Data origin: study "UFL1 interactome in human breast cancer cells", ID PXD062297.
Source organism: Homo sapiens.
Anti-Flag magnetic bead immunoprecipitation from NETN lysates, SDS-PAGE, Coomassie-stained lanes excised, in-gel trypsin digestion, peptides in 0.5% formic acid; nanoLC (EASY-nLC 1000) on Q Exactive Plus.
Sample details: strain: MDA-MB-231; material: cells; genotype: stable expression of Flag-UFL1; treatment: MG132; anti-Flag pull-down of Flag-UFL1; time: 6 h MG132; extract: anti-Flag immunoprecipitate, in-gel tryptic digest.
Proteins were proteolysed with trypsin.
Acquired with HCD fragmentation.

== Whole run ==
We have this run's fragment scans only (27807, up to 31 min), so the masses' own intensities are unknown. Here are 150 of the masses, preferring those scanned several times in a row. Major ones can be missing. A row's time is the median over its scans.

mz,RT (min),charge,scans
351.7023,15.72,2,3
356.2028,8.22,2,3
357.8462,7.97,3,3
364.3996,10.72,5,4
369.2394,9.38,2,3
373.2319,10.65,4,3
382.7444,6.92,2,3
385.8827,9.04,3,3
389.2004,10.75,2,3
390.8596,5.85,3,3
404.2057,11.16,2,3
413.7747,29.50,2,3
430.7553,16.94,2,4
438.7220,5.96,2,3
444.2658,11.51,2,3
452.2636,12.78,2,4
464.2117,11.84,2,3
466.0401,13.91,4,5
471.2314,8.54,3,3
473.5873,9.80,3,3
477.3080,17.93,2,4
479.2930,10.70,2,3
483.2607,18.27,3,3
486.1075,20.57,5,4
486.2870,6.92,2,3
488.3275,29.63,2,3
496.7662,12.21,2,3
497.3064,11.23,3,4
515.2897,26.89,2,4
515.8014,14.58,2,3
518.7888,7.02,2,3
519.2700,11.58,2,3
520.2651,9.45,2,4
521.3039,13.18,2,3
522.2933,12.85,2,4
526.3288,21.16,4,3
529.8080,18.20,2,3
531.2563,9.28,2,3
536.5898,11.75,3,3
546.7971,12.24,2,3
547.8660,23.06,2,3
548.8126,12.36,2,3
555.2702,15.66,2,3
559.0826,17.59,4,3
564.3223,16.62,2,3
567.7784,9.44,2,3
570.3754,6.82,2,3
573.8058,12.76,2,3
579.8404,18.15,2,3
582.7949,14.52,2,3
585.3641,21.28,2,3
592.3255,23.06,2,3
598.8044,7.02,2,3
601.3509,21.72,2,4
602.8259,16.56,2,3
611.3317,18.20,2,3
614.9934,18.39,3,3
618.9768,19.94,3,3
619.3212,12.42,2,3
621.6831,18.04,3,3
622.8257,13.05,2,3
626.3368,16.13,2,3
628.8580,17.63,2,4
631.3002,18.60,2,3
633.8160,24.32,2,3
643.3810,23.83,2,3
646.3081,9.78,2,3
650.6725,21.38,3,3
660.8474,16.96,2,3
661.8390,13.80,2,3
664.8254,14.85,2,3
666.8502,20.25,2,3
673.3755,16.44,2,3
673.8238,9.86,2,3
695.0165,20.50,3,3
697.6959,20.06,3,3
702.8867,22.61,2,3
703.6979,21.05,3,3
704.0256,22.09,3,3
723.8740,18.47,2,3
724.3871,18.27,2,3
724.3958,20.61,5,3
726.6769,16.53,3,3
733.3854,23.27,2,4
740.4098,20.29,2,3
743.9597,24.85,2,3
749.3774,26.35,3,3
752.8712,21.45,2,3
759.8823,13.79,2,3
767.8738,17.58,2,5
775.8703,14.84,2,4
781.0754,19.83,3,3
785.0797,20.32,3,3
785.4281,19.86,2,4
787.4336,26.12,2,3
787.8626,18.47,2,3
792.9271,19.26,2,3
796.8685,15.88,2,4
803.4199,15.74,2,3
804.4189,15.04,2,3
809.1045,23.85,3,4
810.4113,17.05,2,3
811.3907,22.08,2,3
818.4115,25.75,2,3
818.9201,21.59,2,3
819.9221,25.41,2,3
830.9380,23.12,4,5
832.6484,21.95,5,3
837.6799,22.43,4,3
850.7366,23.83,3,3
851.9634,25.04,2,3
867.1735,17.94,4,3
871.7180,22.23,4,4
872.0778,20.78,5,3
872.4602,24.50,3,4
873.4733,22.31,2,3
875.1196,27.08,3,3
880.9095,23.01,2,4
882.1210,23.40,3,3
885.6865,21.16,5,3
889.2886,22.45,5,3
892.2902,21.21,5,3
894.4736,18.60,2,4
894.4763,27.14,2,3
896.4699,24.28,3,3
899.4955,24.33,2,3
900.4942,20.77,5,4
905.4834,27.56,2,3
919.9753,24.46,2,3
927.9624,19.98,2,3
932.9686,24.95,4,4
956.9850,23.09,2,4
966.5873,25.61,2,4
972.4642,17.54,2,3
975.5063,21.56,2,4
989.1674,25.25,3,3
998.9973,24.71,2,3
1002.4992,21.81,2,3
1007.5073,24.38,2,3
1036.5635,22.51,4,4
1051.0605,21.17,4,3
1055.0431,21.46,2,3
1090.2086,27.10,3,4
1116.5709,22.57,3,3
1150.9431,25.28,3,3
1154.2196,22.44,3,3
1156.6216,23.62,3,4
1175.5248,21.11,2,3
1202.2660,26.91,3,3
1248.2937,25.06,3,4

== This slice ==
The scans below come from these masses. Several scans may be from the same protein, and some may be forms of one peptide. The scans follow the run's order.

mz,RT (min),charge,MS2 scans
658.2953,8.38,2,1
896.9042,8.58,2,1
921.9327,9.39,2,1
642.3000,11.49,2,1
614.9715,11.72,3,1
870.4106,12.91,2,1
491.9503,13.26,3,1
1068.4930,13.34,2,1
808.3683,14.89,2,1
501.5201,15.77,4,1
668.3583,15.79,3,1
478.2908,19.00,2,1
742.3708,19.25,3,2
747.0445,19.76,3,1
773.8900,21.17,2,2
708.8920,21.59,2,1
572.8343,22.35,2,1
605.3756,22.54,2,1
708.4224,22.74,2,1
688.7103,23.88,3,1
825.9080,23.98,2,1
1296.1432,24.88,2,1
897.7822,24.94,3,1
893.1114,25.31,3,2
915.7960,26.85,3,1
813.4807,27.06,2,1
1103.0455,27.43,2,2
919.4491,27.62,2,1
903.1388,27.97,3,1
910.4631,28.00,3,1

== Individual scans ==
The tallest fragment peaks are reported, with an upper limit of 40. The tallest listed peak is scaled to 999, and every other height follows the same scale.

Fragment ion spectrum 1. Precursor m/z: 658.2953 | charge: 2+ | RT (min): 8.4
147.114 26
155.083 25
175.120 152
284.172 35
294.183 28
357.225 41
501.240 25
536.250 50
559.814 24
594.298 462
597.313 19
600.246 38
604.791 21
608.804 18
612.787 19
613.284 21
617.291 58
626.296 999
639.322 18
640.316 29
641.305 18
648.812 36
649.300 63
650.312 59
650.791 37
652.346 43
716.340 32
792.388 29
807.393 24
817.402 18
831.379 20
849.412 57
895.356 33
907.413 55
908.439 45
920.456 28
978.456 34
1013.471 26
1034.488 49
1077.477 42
Possible sequences:
* ISRPM[Oxidation]DM[Oxidation]YDR, fairly confident, 90%
Source protein: YLP motif-containing protein 1 (YLPM1, P49750)
Peaks accounted for: 175.120 [y1+], 600.246 [y4+], 357.225 [b3+], 716.340 [b6+], 536.250 [y4-CH4SO+], 895.356 [y7-CH4SO+], 652.346 [b6-CH4SO+], 626.296 [p-CH4SO++], 649.300 [p-H2O++]

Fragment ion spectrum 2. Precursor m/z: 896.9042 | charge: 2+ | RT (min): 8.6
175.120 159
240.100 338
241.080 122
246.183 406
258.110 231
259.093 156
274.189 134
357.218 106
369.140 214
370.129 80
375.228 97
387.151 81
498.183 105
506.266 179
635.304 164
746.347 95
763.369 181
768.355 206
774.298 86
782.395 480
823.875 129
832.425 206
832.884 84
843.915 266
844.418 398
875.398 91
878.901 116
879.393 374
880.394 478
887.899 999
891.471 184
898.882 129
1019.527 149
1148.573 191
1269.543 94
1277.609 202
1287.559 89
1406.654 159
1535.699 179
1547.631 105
Possible sequences:
* EQEEEEQKQEMEVK, confident, 99%
Source protein: Pinin (PNN, Q9H307)
Peaks accounted for: 246.183 [y2+], 375.228 [y3+], 506.266 [y4+], 635.304 [y5+], 763.369 [y6+], 891.471 [y7+], 1019.527 [y8+], 1148.573 [y9+], 1277.609 [y10+], 1406.654 [y11+], 1535.699 [y12+], 768.355 [y12++], 258.110 [b2+], 387.151 [b3+], 774.298 [b6+], 1287.559 [b10+], 1547.631 [b12+], 357.218 [y3-H2O+], 746.347 [y6-NH3+], 823.875 [y13-NH3++], 240.100 [b2-H2O+], 241.080 [b2-NH3+], 369.140 [b3-H2O+], 370.129 [b3-NH3+], 498.183 [b4-H2O+], 1269.543 [b10-H2O+], 887.899 [p-H2O++], 259.093 [internal EE]

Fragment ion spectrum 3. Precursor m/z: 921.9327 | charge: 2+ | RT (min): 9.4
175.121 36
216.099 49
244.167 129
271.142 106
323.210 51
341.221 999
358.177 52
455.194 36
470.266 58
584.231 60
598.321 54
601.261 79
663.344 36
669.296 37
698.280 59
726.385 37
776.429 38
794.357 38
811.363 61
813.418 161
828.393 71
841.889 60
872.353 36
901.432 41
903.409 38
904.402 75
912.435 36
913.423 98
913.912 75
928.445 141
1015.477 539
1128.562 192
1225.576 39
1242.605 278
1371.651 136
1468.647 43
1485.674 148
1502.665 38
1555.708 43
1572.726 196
Possible sequences:
* AAQSNENLSDSQQEPPK, confident, 99%
Source protein: YLP motif-containing protein 1 (YLPM1, P49750)
Peaks accounted for: 244.167 [y2+], 341.221 [y3+], 470.266 [y4+], 598.321 [y5+], 726.385 [y6+], 813.418 [y7+], 928.445 [y8+], 1015.477 [y9+], 1128.562 [y10+], 1242.605 [y11+], 1371.651 [y12+], 1572.726 [y14+], 271.142 [b3+], 358.177 [b4+], 601.261 [b6+], 828.393 [b8+], 323.210 [y3-H2O+], 1225.576 [y11-NH3+], 1555.708 [y14-NH3+], 841.889 [y15-H2O++], 455.194 [b5-NH3+], 584.231 [b6-NH3+], 698.280 [b7-NH3+], 811.363 [b8-NH3+], 913.423 [p-NH3++], 216.099 [internal QS]

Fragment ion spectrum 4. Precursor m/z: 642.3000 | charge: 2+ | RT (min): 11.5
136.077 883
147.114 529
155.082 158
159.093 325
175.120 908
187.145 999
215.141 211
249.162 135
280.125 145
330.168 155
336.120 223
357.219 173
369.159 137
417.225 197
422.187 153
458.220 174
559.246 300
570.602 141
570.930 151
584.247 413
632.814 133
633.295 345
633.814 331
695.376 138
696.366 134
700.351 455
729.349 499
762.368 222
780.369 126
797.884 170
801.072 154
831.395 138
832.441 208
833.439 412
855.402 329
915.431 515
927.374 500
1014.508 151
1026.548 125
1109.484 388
Possible sequences:
* ISRPMDMYDR, fairly confident, 90%
Source protein: YLP motif-containing protein 1 (YLPM1, P49750)
Peaks accounted for: 175.120 [y1+], 584.247 [y4+], 927.374 [y7+], 700.351 [b6+], 831.395 [b7+], 1109.484 [b9+], 633.295 [p-H2O++], 136.077 [imm. Y]

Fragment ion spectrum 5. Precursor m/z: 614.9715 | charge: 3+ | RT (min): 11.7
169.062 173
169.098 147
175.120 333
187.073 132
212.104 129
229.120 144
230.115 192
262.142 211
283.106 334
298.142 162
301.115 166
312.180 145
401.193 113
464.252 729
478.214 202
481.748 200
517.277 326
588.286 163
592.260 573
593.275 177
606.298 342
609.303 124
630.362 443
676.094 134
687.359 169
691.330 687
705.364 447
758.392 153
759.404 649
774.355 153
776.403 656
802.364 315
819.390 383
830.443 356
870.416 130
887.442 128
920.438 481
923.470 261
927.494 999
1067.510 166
Possible sequences:
* K[Methyl]TC[Carbamidomethyl]TTVAFTQVNSEDK, fairly confident, 85%
Source protein: Large ribosomal subunit protein eL8 (RPL7A, P62424)
Peaks accounted for: 262.142 [y2+], 478.214 [y4+], 592.260 [y5+], 691.330 [y6+], 819.390 [y7+], 920.438 [y8+], 1067.510 [y9+], 606.298 [b5+], 705.364 [b6+], 776.403 [b7+], 923.470 [b8+], 802.364 [y7-NH3+], 401.193 [y7-H2O++], 588.286 [b5-H2O+], 687.359 [b6-H2O+], 758.392 [b7-H2O+], 609.303 [p-NH3+++], 212.104 [internal TQ-H2O], 230.115 [internal TQ]

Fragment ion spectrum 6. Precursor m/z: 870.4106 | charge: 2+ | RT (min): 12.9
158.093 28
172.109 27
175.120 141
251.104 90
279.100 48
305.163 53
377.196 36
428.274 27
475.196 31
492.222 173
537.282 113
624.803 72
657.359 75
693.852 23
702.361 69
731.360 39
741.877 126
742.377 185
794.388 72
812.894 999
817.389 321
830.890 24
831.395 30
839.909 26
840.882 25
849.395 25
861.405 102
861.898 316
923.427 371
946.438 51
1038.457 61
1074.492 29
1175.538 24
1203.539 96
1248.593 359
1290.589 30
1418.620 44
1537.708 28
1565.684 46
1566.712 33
Possible sequences:
* DYGRPLDEQESQFR, confident, 99%
Source protein: YLP motif-containing protein 1 (YLPM1, P49750)
Peaks accounted for: 175.120 [y1+], 537.282 [y4+], 794.388 [y6+], 923.427 [y7+], 1038.457 [y8+], 1248.593 [y10+], 624.803 [y10++], 731.360 [y12++], 812.894 [y13++], 279.100 [b2+], 492.222 [b4+], 702.361 [b6+], 817.389 [b7+], 946.438 [b8+], 1074.492 [b9+], 1203.539 [b10+], 1418.620 [b12+], 1565.684 [b13+], 158.093 [y1-NH3+], 305.163 [y2-NH3+], 693.852 [y11-H2O++], 475.196 [b4-NH3+], 251.104 [a2+], 1175.538 [a10+], 1537.708 [a13+], 861.405 [p-H2O++], 861.898 [p-NH3++], 377.196 [internal YGR]

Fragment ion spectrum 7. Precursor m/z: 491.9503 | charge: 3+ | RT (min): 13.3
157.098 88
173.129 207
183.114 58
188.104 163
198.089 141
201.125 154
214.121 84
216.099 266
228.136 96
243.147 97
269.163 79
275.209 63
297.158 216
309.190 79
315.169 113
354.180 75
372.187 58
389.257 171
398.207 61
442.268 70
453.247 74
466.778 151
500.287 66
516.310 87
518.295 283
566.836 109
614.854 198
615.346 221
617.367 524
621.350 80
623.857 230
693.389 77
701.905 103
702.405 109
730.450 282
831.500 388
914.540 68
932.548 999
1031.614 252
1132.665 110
Possible sequences:
* AGVNTVTTLVENKK, confident, 99%
Source protein: Large ribosomal subunit protein eL8 (RPL7A, P62424)
Peaks accounted for: 275.209 [y2+], 389.257 [y3+], 518.295 [y4+], 617.367 [y5+], 309.190 [y5++], 730.450 [y6+], 831.500 [y7+], 932.548 [y8+], 466.778 [y8++], 1031.614 [y9+], 516.310 [y9++], 1132.665 [y10+], 566.836 [y10++], 623.857 [y11++], 701.905 [y13++], 228.136 [b3+], 500.287 [y4-H2O+], 914.540 [y8-H2O+], 614.854 [y11-H2O++], 615.346 [y11-NH3++], 693.389 [y13-NH3++], 157.098 [internal GV], 173.129 [internal TV-CO], 183.114 [internal TV-H2O], 188.104 [internal NT-CO], 198.089 [internal NT-H2O], 201.125 [internal TV], 214.121 [internal VN], 216.099 [internal NT], 243.147 [internal NK], 297.158 [internal VNT-H2O], 315.169 [internal VNT], 702.405 [y13++ isotope]

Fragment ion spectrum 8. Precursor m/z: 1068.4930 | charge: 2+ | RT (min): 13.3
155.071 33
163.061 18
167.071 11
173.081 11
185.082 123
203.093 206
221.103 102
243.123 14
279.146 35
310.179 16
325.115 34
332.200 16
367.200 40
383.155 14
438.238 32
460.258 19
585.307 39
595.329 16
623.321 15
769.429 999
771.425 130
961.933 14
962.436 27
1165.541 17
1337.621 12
Possible sequences: not identified

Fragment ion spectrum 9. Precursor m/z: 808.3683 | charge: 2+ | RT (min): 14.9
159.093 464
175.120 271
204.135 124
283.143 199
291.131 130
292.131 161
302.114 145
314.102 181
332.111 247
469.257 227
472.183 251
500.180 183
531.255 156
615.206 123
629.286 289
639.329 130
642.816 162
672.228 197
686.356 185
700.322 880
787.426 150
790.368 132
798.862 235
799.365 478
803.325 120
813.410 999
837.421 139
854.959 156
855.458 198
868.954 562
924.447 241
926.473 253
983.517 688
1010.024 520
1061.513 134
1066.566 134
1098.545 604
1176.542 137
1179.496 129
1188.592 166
Possible sequences:
* ESDWDGIIAC[Carbamidomethyl]HQGK, confident, 99%
Source protein: WD repeat-containing protein 36 (WDR36, Q8NI36)
Peaks accounted for: 204.135 [y2+], 469.257 [y4+], 629.286 [y5+], 700.322 [y6+], 813.410 [y7+], 983.517 [y9+], 1098.545 [y10+], 642.816 [y11++], 332.111 [b3+], 803.325 [b7+], 314.102 [b3-H2O+], 500.180 [b4-H2O+], 615.206 [b5-H2O+], 672.228 [b6-H2O+], 799.365 [p-H2O++], 302.114 [internal DW], 159.093 [imm. W]

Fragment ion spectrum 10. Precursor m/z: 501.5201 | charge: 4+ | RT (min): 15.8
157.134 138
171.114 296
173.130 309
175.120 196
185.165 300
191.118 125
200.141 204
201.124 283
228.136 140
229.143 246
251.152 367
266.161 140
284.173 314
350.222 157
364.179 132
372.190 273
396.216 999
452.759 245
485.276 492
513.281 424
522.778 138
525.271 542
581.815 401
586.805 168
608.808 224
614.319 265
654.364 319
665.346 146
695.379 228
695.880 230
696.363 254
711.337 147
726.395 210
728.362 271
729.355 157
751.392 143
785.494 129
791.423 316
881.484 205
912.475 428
Possible sequences:
* KQDIENILHWNVTQHK, confident, 99%
Source protein: Cytoplasmic aconitate hydratase (ACO1, P21399)
Peaks accounted for: 284.173 [y2+], 513.281 [y4+], 726.395 [y6+], 912.475 [y7+], 525.271 [y8++], 581.815 [y9++], 695.379 [y11++], 372.190 [b3+], 485.276 [b4+], 614.319 [b5+], 728.362 [b6+], 696.363 [b11++], 266.161 [y2-H2O+], 751.392 [y12-NH3++], 711.337 [b6-NH3+], 173.130 [internal VT-CO], 200.141 [internal NI-CO], 201.124 [internal VT], 228.136 [internal NI], 251.152 [internal LH], 695.880 [y11++ isotope]

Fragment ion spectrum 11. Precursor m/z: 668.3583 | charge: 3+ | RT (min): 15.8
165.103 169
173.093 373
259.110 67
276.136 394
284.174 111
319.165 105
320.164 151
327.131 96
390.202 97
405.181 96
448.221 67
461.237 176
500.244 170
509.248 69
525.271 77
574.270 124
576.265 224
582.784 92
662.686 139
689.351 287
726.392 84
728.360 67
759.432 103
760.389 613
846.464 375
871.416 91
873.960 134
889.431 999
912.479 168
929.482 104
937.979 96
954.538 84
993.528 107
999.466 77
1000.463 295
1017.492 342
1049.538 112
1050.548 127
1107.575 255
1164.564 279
Same neutral mass as scan 10, in a different charge state and at about the same time. Shared peaks include that scan's b6+, y2+, y6+, y7+ and y8++.
Possible sequences:
* KQDIENILHWNVTQHK, fairly confident, 90%
Source protein: Cytoplasmic aconitate hydratase (ACO1, P21399)
Peaks accounted for: 284.174 [y2+], 726.392 [y6+], 912.479 [y7+], 1049.538 [y8+], 525.271 [y8++], 873.960 [y14++], 937.979 [y15++], 728.360 [b6+], 954.538 [b8+], 448.221 [y7-NH3++], 929.482 [y15-NH3++], 662.686 [p-NH3+++], 1050.548 [y8+ isotope]

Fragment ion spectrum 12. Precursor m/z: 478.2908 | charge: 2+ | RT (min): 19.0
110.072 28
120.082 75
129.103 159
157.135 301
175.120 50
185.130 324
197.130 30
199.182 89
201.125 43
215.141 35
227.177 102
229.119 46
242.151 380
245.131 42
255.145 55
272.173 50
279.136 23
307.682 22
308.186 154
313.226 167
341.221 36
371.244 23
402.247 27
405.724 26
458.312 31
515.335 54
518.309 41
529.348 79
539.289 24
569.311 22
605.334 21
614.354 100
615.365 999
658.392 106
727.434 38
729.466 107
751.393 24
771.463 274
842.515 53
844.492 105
Possible sequences:
* ALGVPFVPR, confident, 99%
Source protein: Nuclear factor erythroid 2-related factor 3 (NFE2L3, Q9Y4A8)
Peaks accounted for: 175.120 [y1+], 272.173 [y2+], 371.244 [y3+], 518.309 [y4+], 615.365 [y5+], 308.186 [y5++], 771.463 [y7+], 185.130 [b2+], 242.151 [b3+], 341.221 [b4+], 255.145 [y2-NH3+], 157.135 [a2+], 313.226 [a4+], 197.130 [internal VP], 245.131 [internal PF], 120.082 [imm. F]

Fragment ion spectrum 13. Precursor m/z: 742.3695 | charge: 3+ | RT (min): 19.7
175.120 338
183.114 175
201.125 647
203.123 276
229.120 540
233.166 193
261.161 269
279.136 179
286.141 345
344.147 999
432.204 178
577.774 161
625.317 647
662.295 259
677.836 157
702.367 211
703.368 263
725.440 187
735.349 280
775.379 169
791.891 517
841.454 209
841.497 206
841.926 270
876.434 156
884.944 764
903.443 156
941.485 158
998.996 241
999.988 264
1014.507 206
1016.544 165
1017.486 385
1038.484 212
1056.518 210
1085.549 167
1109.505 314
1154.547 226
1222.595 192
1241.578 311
Possible sequences:
* LDDLSVLDLSHNQLTEC[Carbamidomethyl]PR, confident, 99%
Source protein: Protein flightless-1 homolog (FLII, Q13045)
Peaks accounted for: 175.120 [y1+], 432.204 [y3+], 662.295 [y5+], 775.379 [y6+], 903.443 [y7+], 1017.486 [y8+], 1154.547 [y9+], 577.774 [y9++], 1241.578 [y10+], 677.836 [y11++], 735.349 [y12++], 791.891 [y13++], 884.944 [y15++], 941.485 [y16++], 998.996 [y17++], 1056.518 [y18++], 229.120 [b2+], 344.147 [b3+], 876.434 [y15-NH3++], 625.317 [b6-H2O+], 201.125 [a2+]

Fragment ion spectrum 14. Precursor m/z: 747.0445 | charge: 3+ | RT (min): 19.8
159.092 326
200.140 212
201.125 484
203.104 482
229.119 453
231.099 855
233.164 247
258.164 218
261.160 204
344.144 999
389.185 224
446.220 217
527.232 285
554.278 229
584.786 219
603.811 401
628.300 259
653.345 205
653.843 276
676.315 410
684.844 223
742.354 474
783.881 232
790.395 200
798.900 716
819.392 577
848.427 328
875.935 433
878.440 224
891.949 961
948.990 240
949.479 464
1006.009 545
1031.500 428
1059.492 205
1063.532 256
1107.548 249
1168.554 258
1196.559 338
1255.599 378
Compared with scan 13, this peptide measures about 14.02 Da heavier. Recurring here: scan 13's b2+ and b3+. Moved by the same mass, divided by the ion's charge: that scan's y3+ to 446.220, y5+ to 676.315, y8+ to 1031.500, y9+ to 1168.554, y9++ to 584.786.
Possible sequences:
* LDDLSVLDLSHNQLTEC[Propionamide]PR, leaning, 70%
Source protein: Protein flightless-1 homolog (FLII, Q13045), if the peptide is right
Peaks accounted for: 446.220 [y3+], 676.315 [y5+], 1031.500 [y8+], 1168.554 [y9+], 584.786 [y9++], 1255.599 [y10+], 628.300 [y10++], 684.844 [y11++], 742.354 [y12++], 798.900 [y13++], 848.427 [y14++], 891.949 [y15++], 1006.009 [y17++], 1063.532 [y18++], 229.119 [b2+], 344.144 [b3+], 790.395 [y13-NH3++], 201.125 [a2+], 203.104 [internal TE-CO], 231.099 [internal TE]

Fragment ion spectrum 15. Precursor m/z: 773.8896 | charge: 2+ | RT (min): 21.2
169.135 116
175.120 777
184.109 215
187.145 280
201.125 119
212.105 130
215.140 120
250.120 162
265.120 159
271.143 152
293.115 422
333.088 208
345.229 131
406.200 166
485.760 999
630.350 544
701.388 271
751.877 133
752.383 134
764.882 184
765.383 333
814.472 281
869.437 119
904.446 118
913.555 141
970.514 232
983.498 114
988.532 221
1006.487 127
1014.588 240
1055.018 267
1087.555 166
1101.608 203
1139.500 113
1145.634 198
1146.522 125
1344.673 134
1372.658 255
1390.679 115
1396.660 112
Possible sequences:
* C[Carbamidomethyl]DGLIDSLVHYVR, fairly confident, 90%
Source protein: Plakophilin-2 (PKP2, Q99959)
Peaks accounted for: 175.120 [y1+], 988.532 [y8+], 1101.608 [y9+], 333.088 [b3+], 1372.658 [b12+], 970.514 [y8-H2O+], 485.760 [y8-H2O++], 1344.673 [a12+], 764.882 [p-H2O++], 765.383 [p-NH3++]

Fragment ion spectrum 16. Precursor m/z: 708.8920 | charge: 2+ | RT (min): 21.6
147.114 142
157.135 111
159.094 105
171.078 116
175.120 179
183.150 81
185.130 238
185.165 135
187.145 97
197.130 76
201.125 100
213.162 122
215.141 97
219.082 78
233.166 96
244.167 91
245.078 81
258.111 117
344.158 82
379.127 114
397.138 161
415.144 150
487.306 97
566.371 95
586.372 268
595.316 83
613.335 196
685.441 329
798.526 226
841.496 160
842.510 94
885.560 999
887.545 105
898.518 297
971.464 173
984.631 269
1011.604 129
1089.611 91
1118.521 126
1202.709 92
Possible sequences:
* EDSTVSLVVQALR, confident, 99%
Source protein: Dual specificity protein phosphatase 4 (DUSP4, Q13115)
Peaks accounted for: 175.120 [y1+], 487.306 [y4+], 586.372 [y5+], 685.441 [y6+], 798.526 [y7+], 885.560 [y8+], 984.631 [y9+], 245.078 [b2+], 157.135 [internal AL-CO], 185.130 [internal AL], 185.165 [internal LV-CO], 201.125 [internal TV], 213.162 [internal LV]

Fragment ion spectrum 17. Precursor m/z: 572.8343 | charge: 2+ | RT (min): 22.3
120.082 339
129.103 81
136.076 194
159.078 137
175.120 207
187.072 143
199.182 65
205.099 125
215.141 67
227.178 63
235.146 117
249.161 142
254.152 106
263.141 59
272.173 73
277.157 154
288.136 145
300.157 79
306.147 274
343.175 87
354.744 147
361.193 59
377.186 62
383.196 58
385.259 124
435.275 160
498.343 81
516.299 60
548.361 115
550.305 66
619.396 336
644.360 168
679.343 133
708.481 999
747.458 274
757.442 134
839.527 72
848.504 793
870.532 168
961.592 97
Possible sequences:
* FGTMPLLPIR, confident, 99%
Source protein: Arf-GAP with Rho-GAP domain, ANK repeat and PH domain-containing protein 3 (ARAP3, Q8WWN8)
Peaks accounted for: 175.120 [y1+], 385.259 [y3+], 498.343 [y4+], 708.481 [y6+], 354.744 [y6++], 839.527 [y7+], 205.099 [b2+], 306.147 [b3+], 288.136 [b3-H2O+], 120.082 [imm. F]

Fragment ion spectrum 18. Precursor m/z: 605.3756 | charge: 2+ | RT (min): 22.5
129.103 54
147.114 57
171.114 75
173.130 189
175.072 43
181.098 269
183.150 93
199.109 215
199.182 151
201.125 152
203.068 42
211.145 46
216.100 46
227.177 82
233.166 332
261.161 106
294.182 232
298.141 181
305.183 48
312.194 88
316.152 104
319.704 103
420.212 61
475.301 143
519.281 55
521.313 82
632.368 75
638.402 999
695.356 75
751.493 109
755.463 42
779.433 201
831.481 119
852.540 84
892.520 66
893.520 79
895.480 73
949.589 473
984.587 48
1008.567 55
Possible sequences:
* FIPTIPGLVPR, leaning, 80%
Source protein: WD repeat-containing protein 36 (WDR36, Q8NI36), if the peptide is right
Peaks accounted for: 638.402 [y6+], 319.704 [y6++], 751.493 [y7+], 852.540 [y8+], 949.589 [y9+], 475.301 [y9++], 261.161 [b2+], 233.166 [a2+], 171.114 [internal GL], 181.098 [internal PT-H2O], 183.150 [internal IP-CO], 199.109 [internal PT], 211.145 [internal IP], 294.182 [internal IPT-H2O], 312.194 [internal IPT]

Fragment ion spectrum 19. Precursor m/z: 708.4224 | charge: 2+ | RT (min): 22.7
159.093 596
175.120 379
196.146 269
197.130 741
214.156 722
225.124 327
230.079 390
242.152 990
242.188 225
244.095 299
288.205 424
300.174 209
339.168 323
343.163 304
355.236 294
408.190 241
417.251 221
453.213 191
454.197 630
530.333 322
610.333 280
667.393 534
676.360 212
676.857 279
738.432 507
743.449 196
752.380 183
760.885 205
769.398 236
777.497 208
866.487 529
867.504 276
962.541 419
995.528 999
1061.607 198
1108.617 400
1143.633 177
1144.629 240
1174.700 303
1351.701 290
Possible sequences:
* LQLVGTAAMLLASK, tentative, 60%
Source protein: Cyclin-A1 (CCNA1, P78396) (or a close relative), if the peptide is right
Peaks accounted for: 962.541 [y10+], 1061.607 [y11+], 1174.700 [y12+], 242.152 [b2+], 355.236 [b3+], 225.124 [b2-NH3+], 214.156 [a2+]
Likely interfering peptide: QLNDLWDQIEQAHLELR [z=3] - 175.120 [y1+], 288.205 [y2+], 417.251 [y3+], 530.333 [y4+], 667.393 [y5+], 738.432 [y6+], 866.487 [y7+], 1108.617 [y9+], 1351.701 [y11+]

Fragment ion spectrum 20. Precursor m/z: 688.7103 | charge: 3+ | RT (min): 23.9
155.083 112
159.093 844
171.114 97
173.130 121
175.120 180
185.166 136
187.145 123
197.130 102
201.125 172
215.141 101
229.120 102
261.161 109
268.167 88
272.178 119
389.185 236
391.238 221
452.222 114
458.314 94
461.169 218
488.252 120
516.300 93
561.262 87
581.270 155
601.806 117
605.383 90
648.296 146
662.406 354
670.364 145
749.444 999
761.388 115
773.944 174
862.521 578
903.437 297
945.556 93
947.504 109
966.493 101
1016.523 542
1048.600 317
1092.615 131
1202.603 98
Possible sequences:
* SPSHTAPAPGLWLSGFGLLR, fairly confident, 90%
Source protein: Arf-GAP with Rho-GAP domain, ANK repeat and PH domain-containing protein 3 (ARAP3, Q8WWN8)
Peaks accounted for: 175.120 [y1+], 458.314 [y4+], 605.383 [y5+], 662.406 [y6+], 862.521 [y8+], 1048.600 [y9+], 581.270 [b6+], 903.437 [b10+], 452.222 [b10++], 1016.523 [b11+], 1202.603 [b12+], 601.806 [b12++], 155.083 [internal PG], 171.114 [internal GL], 173.130 [internal LS-CO], 201.125 [internal LS], 268.167 [internal PGL], 159.093 [imm. W]

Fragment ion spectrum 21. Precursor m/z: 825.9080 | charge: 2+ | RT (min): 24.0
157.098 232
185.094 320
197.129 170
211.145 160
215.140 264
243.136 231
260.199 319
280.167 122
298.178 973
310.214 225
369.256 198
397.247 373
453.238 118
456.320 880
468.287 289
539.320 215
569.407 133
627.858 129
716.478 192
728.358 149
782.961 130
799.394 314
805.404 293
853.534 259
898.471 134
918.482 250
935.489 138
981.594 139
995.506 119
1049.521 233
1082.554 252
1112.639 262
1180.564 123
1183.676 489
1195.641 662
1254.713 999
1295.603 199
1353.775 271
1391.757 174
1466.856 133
Possible sequences:
* ELLDMMIAEEESLK, confident, 99%
Source protein: Protein regulator of cytokinesis 1 (PRC1, O43663)
Peaks accounted for: 260.199 [y2+], 805.404 [y7+], 918.482 [y8+], 1049.521 [y9+], 1180.564 [y10+], 1295.603 [y11+], 243.136 [b2+], 453.238 [b4-H2O+], 215.140 [a2+]
Likely interfering peptide: SPLVAAMQHFLPVLK [z=2] - 185.094 [b2+], 298.178 [b3+], 397.247 [b4+], 456.320 [y4+], 468.287 [b5+], 539.320 [b6+], 569.407 [y5+], 716.478 [y6+], 853.534 [y7+], 935.489 [b9+], 981.594 [y8+], 1082.554 [b10+], 1112.639 [y9+], 1183.676 [y10+], 1195.641 [b11+], 1254.713 [y11+], 1353.775 [y12+], 1391.757 [b13+], 1466.856 [y13+]

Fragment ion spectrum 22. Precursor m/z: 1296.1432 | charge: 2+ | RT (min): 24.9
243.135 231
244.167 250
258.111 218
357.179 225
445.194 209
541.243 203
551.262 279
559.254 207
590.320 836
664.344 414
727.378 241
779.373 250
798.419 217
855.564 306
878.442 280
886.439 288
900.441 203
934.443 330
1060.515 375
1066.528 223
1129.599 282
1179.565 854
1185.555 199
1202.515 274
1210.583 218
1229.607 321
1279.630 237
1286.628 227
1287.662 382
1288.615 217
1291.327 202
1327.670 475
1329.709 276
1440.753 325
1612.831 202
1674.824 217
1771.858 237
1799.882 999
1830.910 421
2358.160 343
Possible sequences:
* GEAVYQIGVEDNGLLVGLAEEEMR, tentative, 60%
Source protein: GTP-binding protein 2 (GTPBP2, Q9BX10), if the peptide is right
Peaks accounted for: 934.443 [y8+], 1674.824 [y15+], 1830.910 [y17+], 258.111 [b3+], 357.179 [b4+], 878.442 [y16-H2O++], 900.441 [b9-NH3+]

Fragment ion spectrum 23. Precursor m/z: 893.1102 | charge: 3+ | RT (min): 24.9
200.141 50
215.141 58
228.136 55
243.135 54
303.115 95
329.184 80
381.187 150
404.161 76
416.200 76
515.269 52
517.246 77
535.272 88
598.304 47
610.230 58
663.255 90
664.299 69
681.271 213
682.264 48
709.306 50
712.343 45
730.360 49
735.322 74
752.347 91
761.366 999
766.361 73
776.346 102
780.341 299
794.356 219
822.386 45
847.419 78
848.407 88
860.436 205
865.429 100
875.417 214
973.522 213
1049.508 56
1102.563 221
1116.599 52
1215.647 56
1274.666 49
Possible sequences:
* LTNLEEFMAANNNLELVPESLC[Carbamidomethyl]R, confident, 99%
Source protein: Protein flightless-1 homolog (FLII, Q13045)
Peaks accounted for: 535.272 [y4+], 761.366 [y6+], 381.187 [y6++], 860.436 [y7+], 973.522 [y8+], 1102.563 [y9+], 1215.647 [y10+], 215.141 [b2+], 329.184 [b3+], 847.419 [b7+], 1049.508 [b9+], 200.141 [internal NL-CO], 228.136 [internal NL], 243.135 [internal LE]

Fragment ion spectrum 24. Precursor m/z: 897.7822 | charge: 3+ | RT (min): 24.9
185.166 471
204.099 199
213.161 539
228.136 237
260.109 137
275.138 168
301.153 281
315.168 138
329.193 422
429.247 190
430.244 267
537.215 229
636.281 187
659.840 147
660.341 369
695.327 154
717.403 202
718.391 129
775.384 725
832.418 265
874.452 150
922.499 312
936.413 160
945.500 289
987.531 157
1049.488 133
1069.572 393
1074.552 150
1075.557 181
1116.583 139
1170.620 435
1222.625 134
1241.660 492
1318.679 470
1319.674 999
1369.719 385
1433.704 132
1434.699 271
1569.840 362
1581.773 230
Possible sequences:
* LTNLEEFMAANNNLELVPE[Methyl]SLC[Carbamidomethyl]R, doubtful, 30%
* LTNLEEFMAANNNLELVPESLC[Carbamidomethyl]R[Methyl], doubtful, 5%
Source protein: Protein flightless-1 homolog (FLII, Q13045), if the peptide is right
Peaks accounted for (first sequence): 775.384 [y6+], 874.452 [y7+], 987.531 [y8+], 1116.583 [y9+]

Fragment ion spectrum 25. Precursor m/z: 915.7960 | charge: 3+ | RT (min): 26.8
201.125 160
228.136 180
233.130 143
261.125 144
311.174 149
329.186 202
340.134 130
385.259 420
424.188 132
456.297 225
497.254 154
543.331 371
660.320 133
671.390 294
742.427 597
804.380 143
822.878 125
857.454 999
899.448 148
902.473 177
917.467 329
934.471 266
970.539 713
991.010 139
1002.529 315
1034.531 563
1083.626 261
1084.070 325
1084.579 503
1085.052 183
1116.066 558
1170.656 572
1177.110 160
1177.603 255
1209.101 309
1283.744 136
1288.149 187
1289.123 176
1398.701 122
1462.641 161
Possible sequences:
* VAGTWYSLAM[Oxidation]AASDISLLDAQSAPLR and a sodium ion in place of a proton (+21.982 Da), position not fixed by the fragments, fairly confident, 90%
Source protein: Beta-lactoglobulin (LGB, P02754, Bos taurus), a common contaminant
Peaks accounted for: 385.259 [y3+], 456.297 [y4+], 543.331 [y5+], 671.390 [y6+], 742.427 [y7+], 857.454 [y8+], 970.539 [y9+], 1083.626 [y10+], 1170.656 [y11+], 1283.744 [y12+], 934.471 [y18++], 991.010 [y19++], 1034.531 [y20++], 1116.066 [y21++], 1209.101 [y22++], 1288.149 [y24++], 228.136 [b3+], 329.186 [b4+], 1462.641 [b14+], 902.473 [y18-CH4SO++], 1002.529 [y20-CH4SO++], 1084.070 [y21-CH4SO++], 1177.110 [y22-CH4SO++], 311.174 [b4-H2O+], 497.254 [b5-H2O+], 660.320 [b6-H2O+], 201.125 [internal SL], 1084.579 [y21-CH4SO++ isotope], 1177.603 [y22-CH4SO++ isotope]

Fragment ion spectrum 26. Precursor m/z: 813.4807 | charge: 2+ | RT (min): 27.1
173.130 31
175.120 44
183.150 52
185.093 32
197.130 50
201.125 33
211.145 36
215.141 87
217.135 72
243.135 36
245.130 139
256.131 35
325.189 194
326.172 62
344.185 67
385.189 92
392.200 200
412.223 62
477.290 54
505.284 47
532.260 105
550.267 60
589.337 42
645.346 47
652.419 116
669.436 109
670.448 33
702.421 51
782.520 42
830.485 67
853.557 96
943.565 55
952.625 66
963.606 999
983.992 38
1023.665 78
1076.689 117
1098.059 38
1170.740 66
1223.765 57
Possible sequences: not identified

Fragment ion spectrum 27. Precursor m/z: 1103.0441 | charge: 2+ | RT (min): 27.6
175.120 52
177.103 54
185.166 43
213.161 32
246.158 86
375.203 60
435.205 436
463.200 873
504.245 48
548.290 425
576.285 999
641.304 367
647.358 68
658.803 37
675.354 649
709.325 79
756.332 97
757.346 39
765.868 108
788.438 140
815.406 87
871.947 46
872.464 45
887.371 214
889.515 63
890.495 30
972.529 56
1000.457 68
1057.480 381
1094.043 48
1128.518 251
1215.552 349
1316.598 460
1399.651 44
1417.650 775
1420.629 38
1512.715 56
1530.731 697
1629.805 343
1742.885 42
Possible sequences:
* [Gln->pyro-Glu]-QFGFIVLTTSAGIMDHEEAR, confident, 99%
Source protein: Small ribosomal subunit protein uS8 (RPS15A, P62244)
Peaks accounted for: 175.120 [y1+], 246.158 [y2+], 375.203 [y3+], 504.245 [y4+], 641.304 [y5+], 756.332 [y6+], 887.371 [y7+], 1000.457 [y8+], 1057.480 [y9+], 1128.518 [y10+], 1215.552 [y11+], 1316.598 [y12+], 658.803 [y12++], 1417.650 [y13+], 709.325 [y13++], 1530.731 [y14+], 765.868 [y14++], 1629.805 [y15+], 815.406 [y15++], 1742.885 [y16+], 871.947 [y16++], 463.200 [b4+], 576.285 [b5+], 675.354 [b6+], 788.438 [b7+], 1512.715 [y14-H2O+], 872.464 [b8-NH3+], 972.529 [b9-H2O+], 435.205 [a4+], 548.290 [a5+], 647.358 [a6+], 1094.043 [p-H2O++], 185.166 [internal IV-CO], 213.161 [internal IV]

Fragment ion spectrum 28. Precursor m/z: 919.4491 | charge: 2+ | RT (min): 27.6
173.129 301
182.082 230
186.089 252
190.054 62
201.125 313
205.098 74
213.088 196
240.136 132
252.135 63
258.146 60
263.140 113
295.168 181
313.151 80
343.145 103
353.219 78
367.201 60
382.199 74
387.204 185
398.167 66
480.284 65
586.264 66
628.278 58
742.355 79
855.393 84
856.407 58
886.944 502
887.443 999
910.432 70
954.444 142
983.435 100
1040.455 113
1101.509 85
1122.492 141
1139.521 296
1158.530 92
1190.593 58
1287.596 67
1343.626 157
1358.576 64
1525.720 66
Possible sequences:
* ANPDPNTC[Carbamidomethyl]LGVFGLSLY, confident, 99%
Source protein: Transformer-2 protein homolog alpha (TRA2A, Q13595)
Peaks accounted for: 182.082 [y1+], 295.168 [y2+], 382.199 [y3+], 186.089 [b2+], 398.167 [b4+], 983.435 [b9+], 1040.455 [b10+], 1139.521 [b11+], 1343.626 [b13+], 1122.492 [b11-NH3+], 1525.720 [b15-H2O+], 240.136 [internal GLS-H2O], 258.146 [internal GLS], 313.151 [internal PNT]

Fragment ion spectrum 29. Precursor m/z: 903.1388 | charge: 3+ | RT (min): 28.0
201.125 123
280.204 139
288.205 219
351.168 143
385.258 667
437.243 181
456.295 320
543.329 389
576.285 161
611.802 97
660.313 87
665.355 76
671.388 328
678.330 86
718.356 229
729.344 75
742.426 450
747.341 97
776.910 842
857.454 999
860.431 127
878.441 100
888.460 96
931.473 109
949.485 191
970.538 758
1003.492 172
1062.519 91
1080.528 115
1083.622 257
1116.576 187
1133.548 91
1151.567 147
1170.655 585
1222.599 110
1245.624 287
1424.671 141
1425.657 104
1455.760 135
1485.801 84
Compared with scan 25, this peptide measures about 37.97 Da lighter. Shared peaks include that scan's y4+, y5+, y6+, y7+, y8+, y9+, y10+ and y11+. Moved by the same mass: scan 25's b14+ to 1424.671.
Possible sequences:
* VAGTWYSLAMAASDISLLDAQSAPLR, confident, 99%
Source protein: Beta-lactoglobulin (LGB, P02754, Bos taurus), a common contaminant
Peaks accounted for: 288.205 [y2+], 385.258 [y3+], 456.295 [y4+], 543.329 [y5+], 671.388 [y6+], 742.426 [y7+], 857.454 [y8+], 970.538 [y9+], 1083.622 [y10+], 1170.655 [y11+], 1485.801 [y14+], 678.330 [b6+], 878.441 [b8+], 949.485 [b9+], 1080.528 [b10+], 1151.567 [b11+], 1222.599 [b12+], 1424.671 [b14+], 660.313 [b6-H2O+], 860.431 [b8-H2O+], 931.473 [b9-H2O+], 1062.519 [b10-H2O+], 1133.548 [b11-H2O+], 201.125 [internal SL]

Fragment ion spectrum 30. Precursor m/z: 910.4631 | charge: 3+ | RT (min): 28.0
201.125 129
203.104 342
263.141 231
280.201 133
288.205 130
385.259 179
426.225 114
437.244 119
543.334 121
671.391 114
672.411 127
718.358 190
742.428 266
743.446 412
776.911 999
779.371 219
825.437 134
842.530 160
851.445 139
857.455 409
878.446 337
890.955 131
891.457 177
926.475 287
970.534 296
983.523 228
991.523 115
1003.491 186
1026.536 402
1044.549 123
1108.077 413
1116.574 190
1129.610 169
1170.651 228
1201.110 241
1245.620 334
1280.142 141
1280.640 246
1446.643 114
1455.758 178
Compared with scan 25, the neutral mass is about 16.00 Da lighter. The peaks in common include that scan's y3+, y5+, y6+, y7+, y8+, y9+ and y11+. Shifted by that mass, divided by the ion's charge: that scan's b14+ to 1446.643, y18++ to 926.475, y20++ to 1026.536, y21++ to 1108.077, y22++ to 1201.110.
Possible sequences:
* VAGTWYSLAMAASDISLLDAQSAPLR + a sodium ion in place of a proton (+21.982 Da) (site open), fairly confident, 90%
Source protein: Beta-lactoglobulin (LGB, P02754, Bos taurus), a common contaminant
Peaks accounted for: 288.205 [y2+], 385.259 [y3+], 543.334 [y5+], 671.391 [y6+], 742.428 [y7+], 857.455 [y8+], 970.534 [y9+], 1170.651 [y11+], 825.437 [y16++], 890.955 [y17++], 926.475 [y18++], 1026.536 [y20++], 1108.077 [y21++], 1201.110 [y22++], 1280.142 [y24++], 878.446 [b8+], 1446.643 [b14+], 201.125 [internal SL], 891.457 [y17++ isotope], 1280.640 [y24++ isotope]

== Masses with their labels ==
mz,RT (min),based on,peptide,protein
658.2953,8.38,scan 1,ISRPM[Oxidation]DM[Oxidation]YDR,YLPM1
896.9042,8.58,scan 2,EQEEEEQKQEMEVK,PNN
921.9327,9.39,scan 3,AAQSNENLSDSQQEPPK,YLPM1
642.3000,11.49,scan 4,ISRPMDMYDR,YLPM1
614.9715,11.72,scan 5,K[Methyl]TC[Carbamidomethyl]TTVAFTQVNSEDK,RPL7A
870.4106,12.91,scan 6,DYGRPLDEQESQFR,YLPM1
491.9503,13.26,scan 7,AGVNTVTTLVENKK,RPL7A
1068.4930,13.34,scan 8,not assigned,-
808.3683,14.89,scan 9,ESDWDGIIAC[Carbamidomethyl]HQGK,WDR36
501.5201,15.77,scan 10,KQDIENILHWNVTQHK,ACO1
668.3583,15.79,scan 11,KQDIENILHWNVTQHK,ACO1
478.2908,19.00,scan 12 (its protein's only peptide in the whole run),ALGVPFVPR,NFE2L3 (rests on one peptide)
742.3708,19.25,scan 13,LDDLSVLDLSHNQLTEC[Carbamidomethyl]PR,FLII
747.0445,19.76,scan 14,LDDLSVLDLSHNQLTEC[Propionamide]PR (uncertain),"FLII, if the peptide is right"
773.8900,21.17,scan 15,C[Carbamidomethyl]DGLIDSLVHYVR,PKP2
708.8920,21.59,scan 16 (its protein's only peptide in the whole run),EDSTVSLVVQALR,DUSP4 (rests on one peptide)
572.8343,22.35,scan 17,FGTMPLLPIR,ARAP3
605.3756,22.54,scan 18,FIPTIPGLVPR (uncertain),"WDR36, if the peptide is right"
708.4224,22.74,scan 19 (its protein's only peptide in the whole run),LQLVGTAAMLLASK (uncertain),"CCNA1 (or a close relative), if the peptide is right (rests on one peptide)"
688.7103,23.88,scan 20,SPSHTAPAPGLWLSGFGLLR,ARAP3
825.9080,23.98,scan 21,ELLDMMIAEEESLK,PRC1
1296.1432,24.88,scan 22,GEAVYQIGVEDNGLLVGLAEEEMR (uncertain),"GTPBP2, if the peptide is right"
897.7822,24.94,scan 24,LTNLEEFMAANNNLELVPE[Methyl]SLC[Carbamidomethyl]R (only a guess),"FLII, if the peptide is right"
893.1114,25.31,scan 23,LTNLEEFMAANNNLELVPESLC[Carbamidomethyl]R,FLII
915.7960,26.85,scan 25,VAGTWYSLAM[Oxidation]AASDISLLDAQSAPLR with a sodium ion in place of a proton (+21.982 Da) (unlocalised),"LGB of Bos taurus, a contaminant"
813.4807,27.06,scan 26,not assigned,-
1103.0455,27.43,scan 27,[Gln->pyro-Glu]-QFGFIVLTTSAGIMDHEEAR,RPS15A
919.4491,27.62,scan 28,ANPDPNTC[Carbamidomethyl]LGVFGLSLY,TRA2A
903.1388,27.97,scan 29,VAGTWYSLAMAASDISLLDAQSAPLR,"LGB of Bos taurus, a contaminant"
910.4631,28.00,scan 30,"VAGTWYSLAMAASDISLLDAQSAPLR plus a sodium ion in place of a proton (+21.982 Da), site not determined","LGB of Bos taurus, a contaminant"

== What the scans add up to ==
- Scans 1, 3, 4 and 6: 3 peptides of YLP motif-containing protein 1 (YLPM1, P49750). These scans cover residues 895-911, 1293-1302 and 1311-1324 of its 2146 residues.
- Scans 5 and 7: 2 peptides of Large ribosomal subunit protein eL8 (RPL7A, P62424). These scans cover residues 138-151 and 197-212 of its 266 residues.
- Scans 13 and 23: 2 peptides of Protein flightless-1 homolog (FLII, Q13045). These scans cover residues 103-121 and 316-338 of its 1269 residues. Scans 14 and 24 may belong here too.
- Scans 17 and 20: 2 peptides of Arf-GAP with Rho-GAP domain, ANK repeat and PH domain-containing protein 3 (ARAP3, Q8WWN8). These scans cover residues 809-828 and 1346-1355 of its 1544 residues.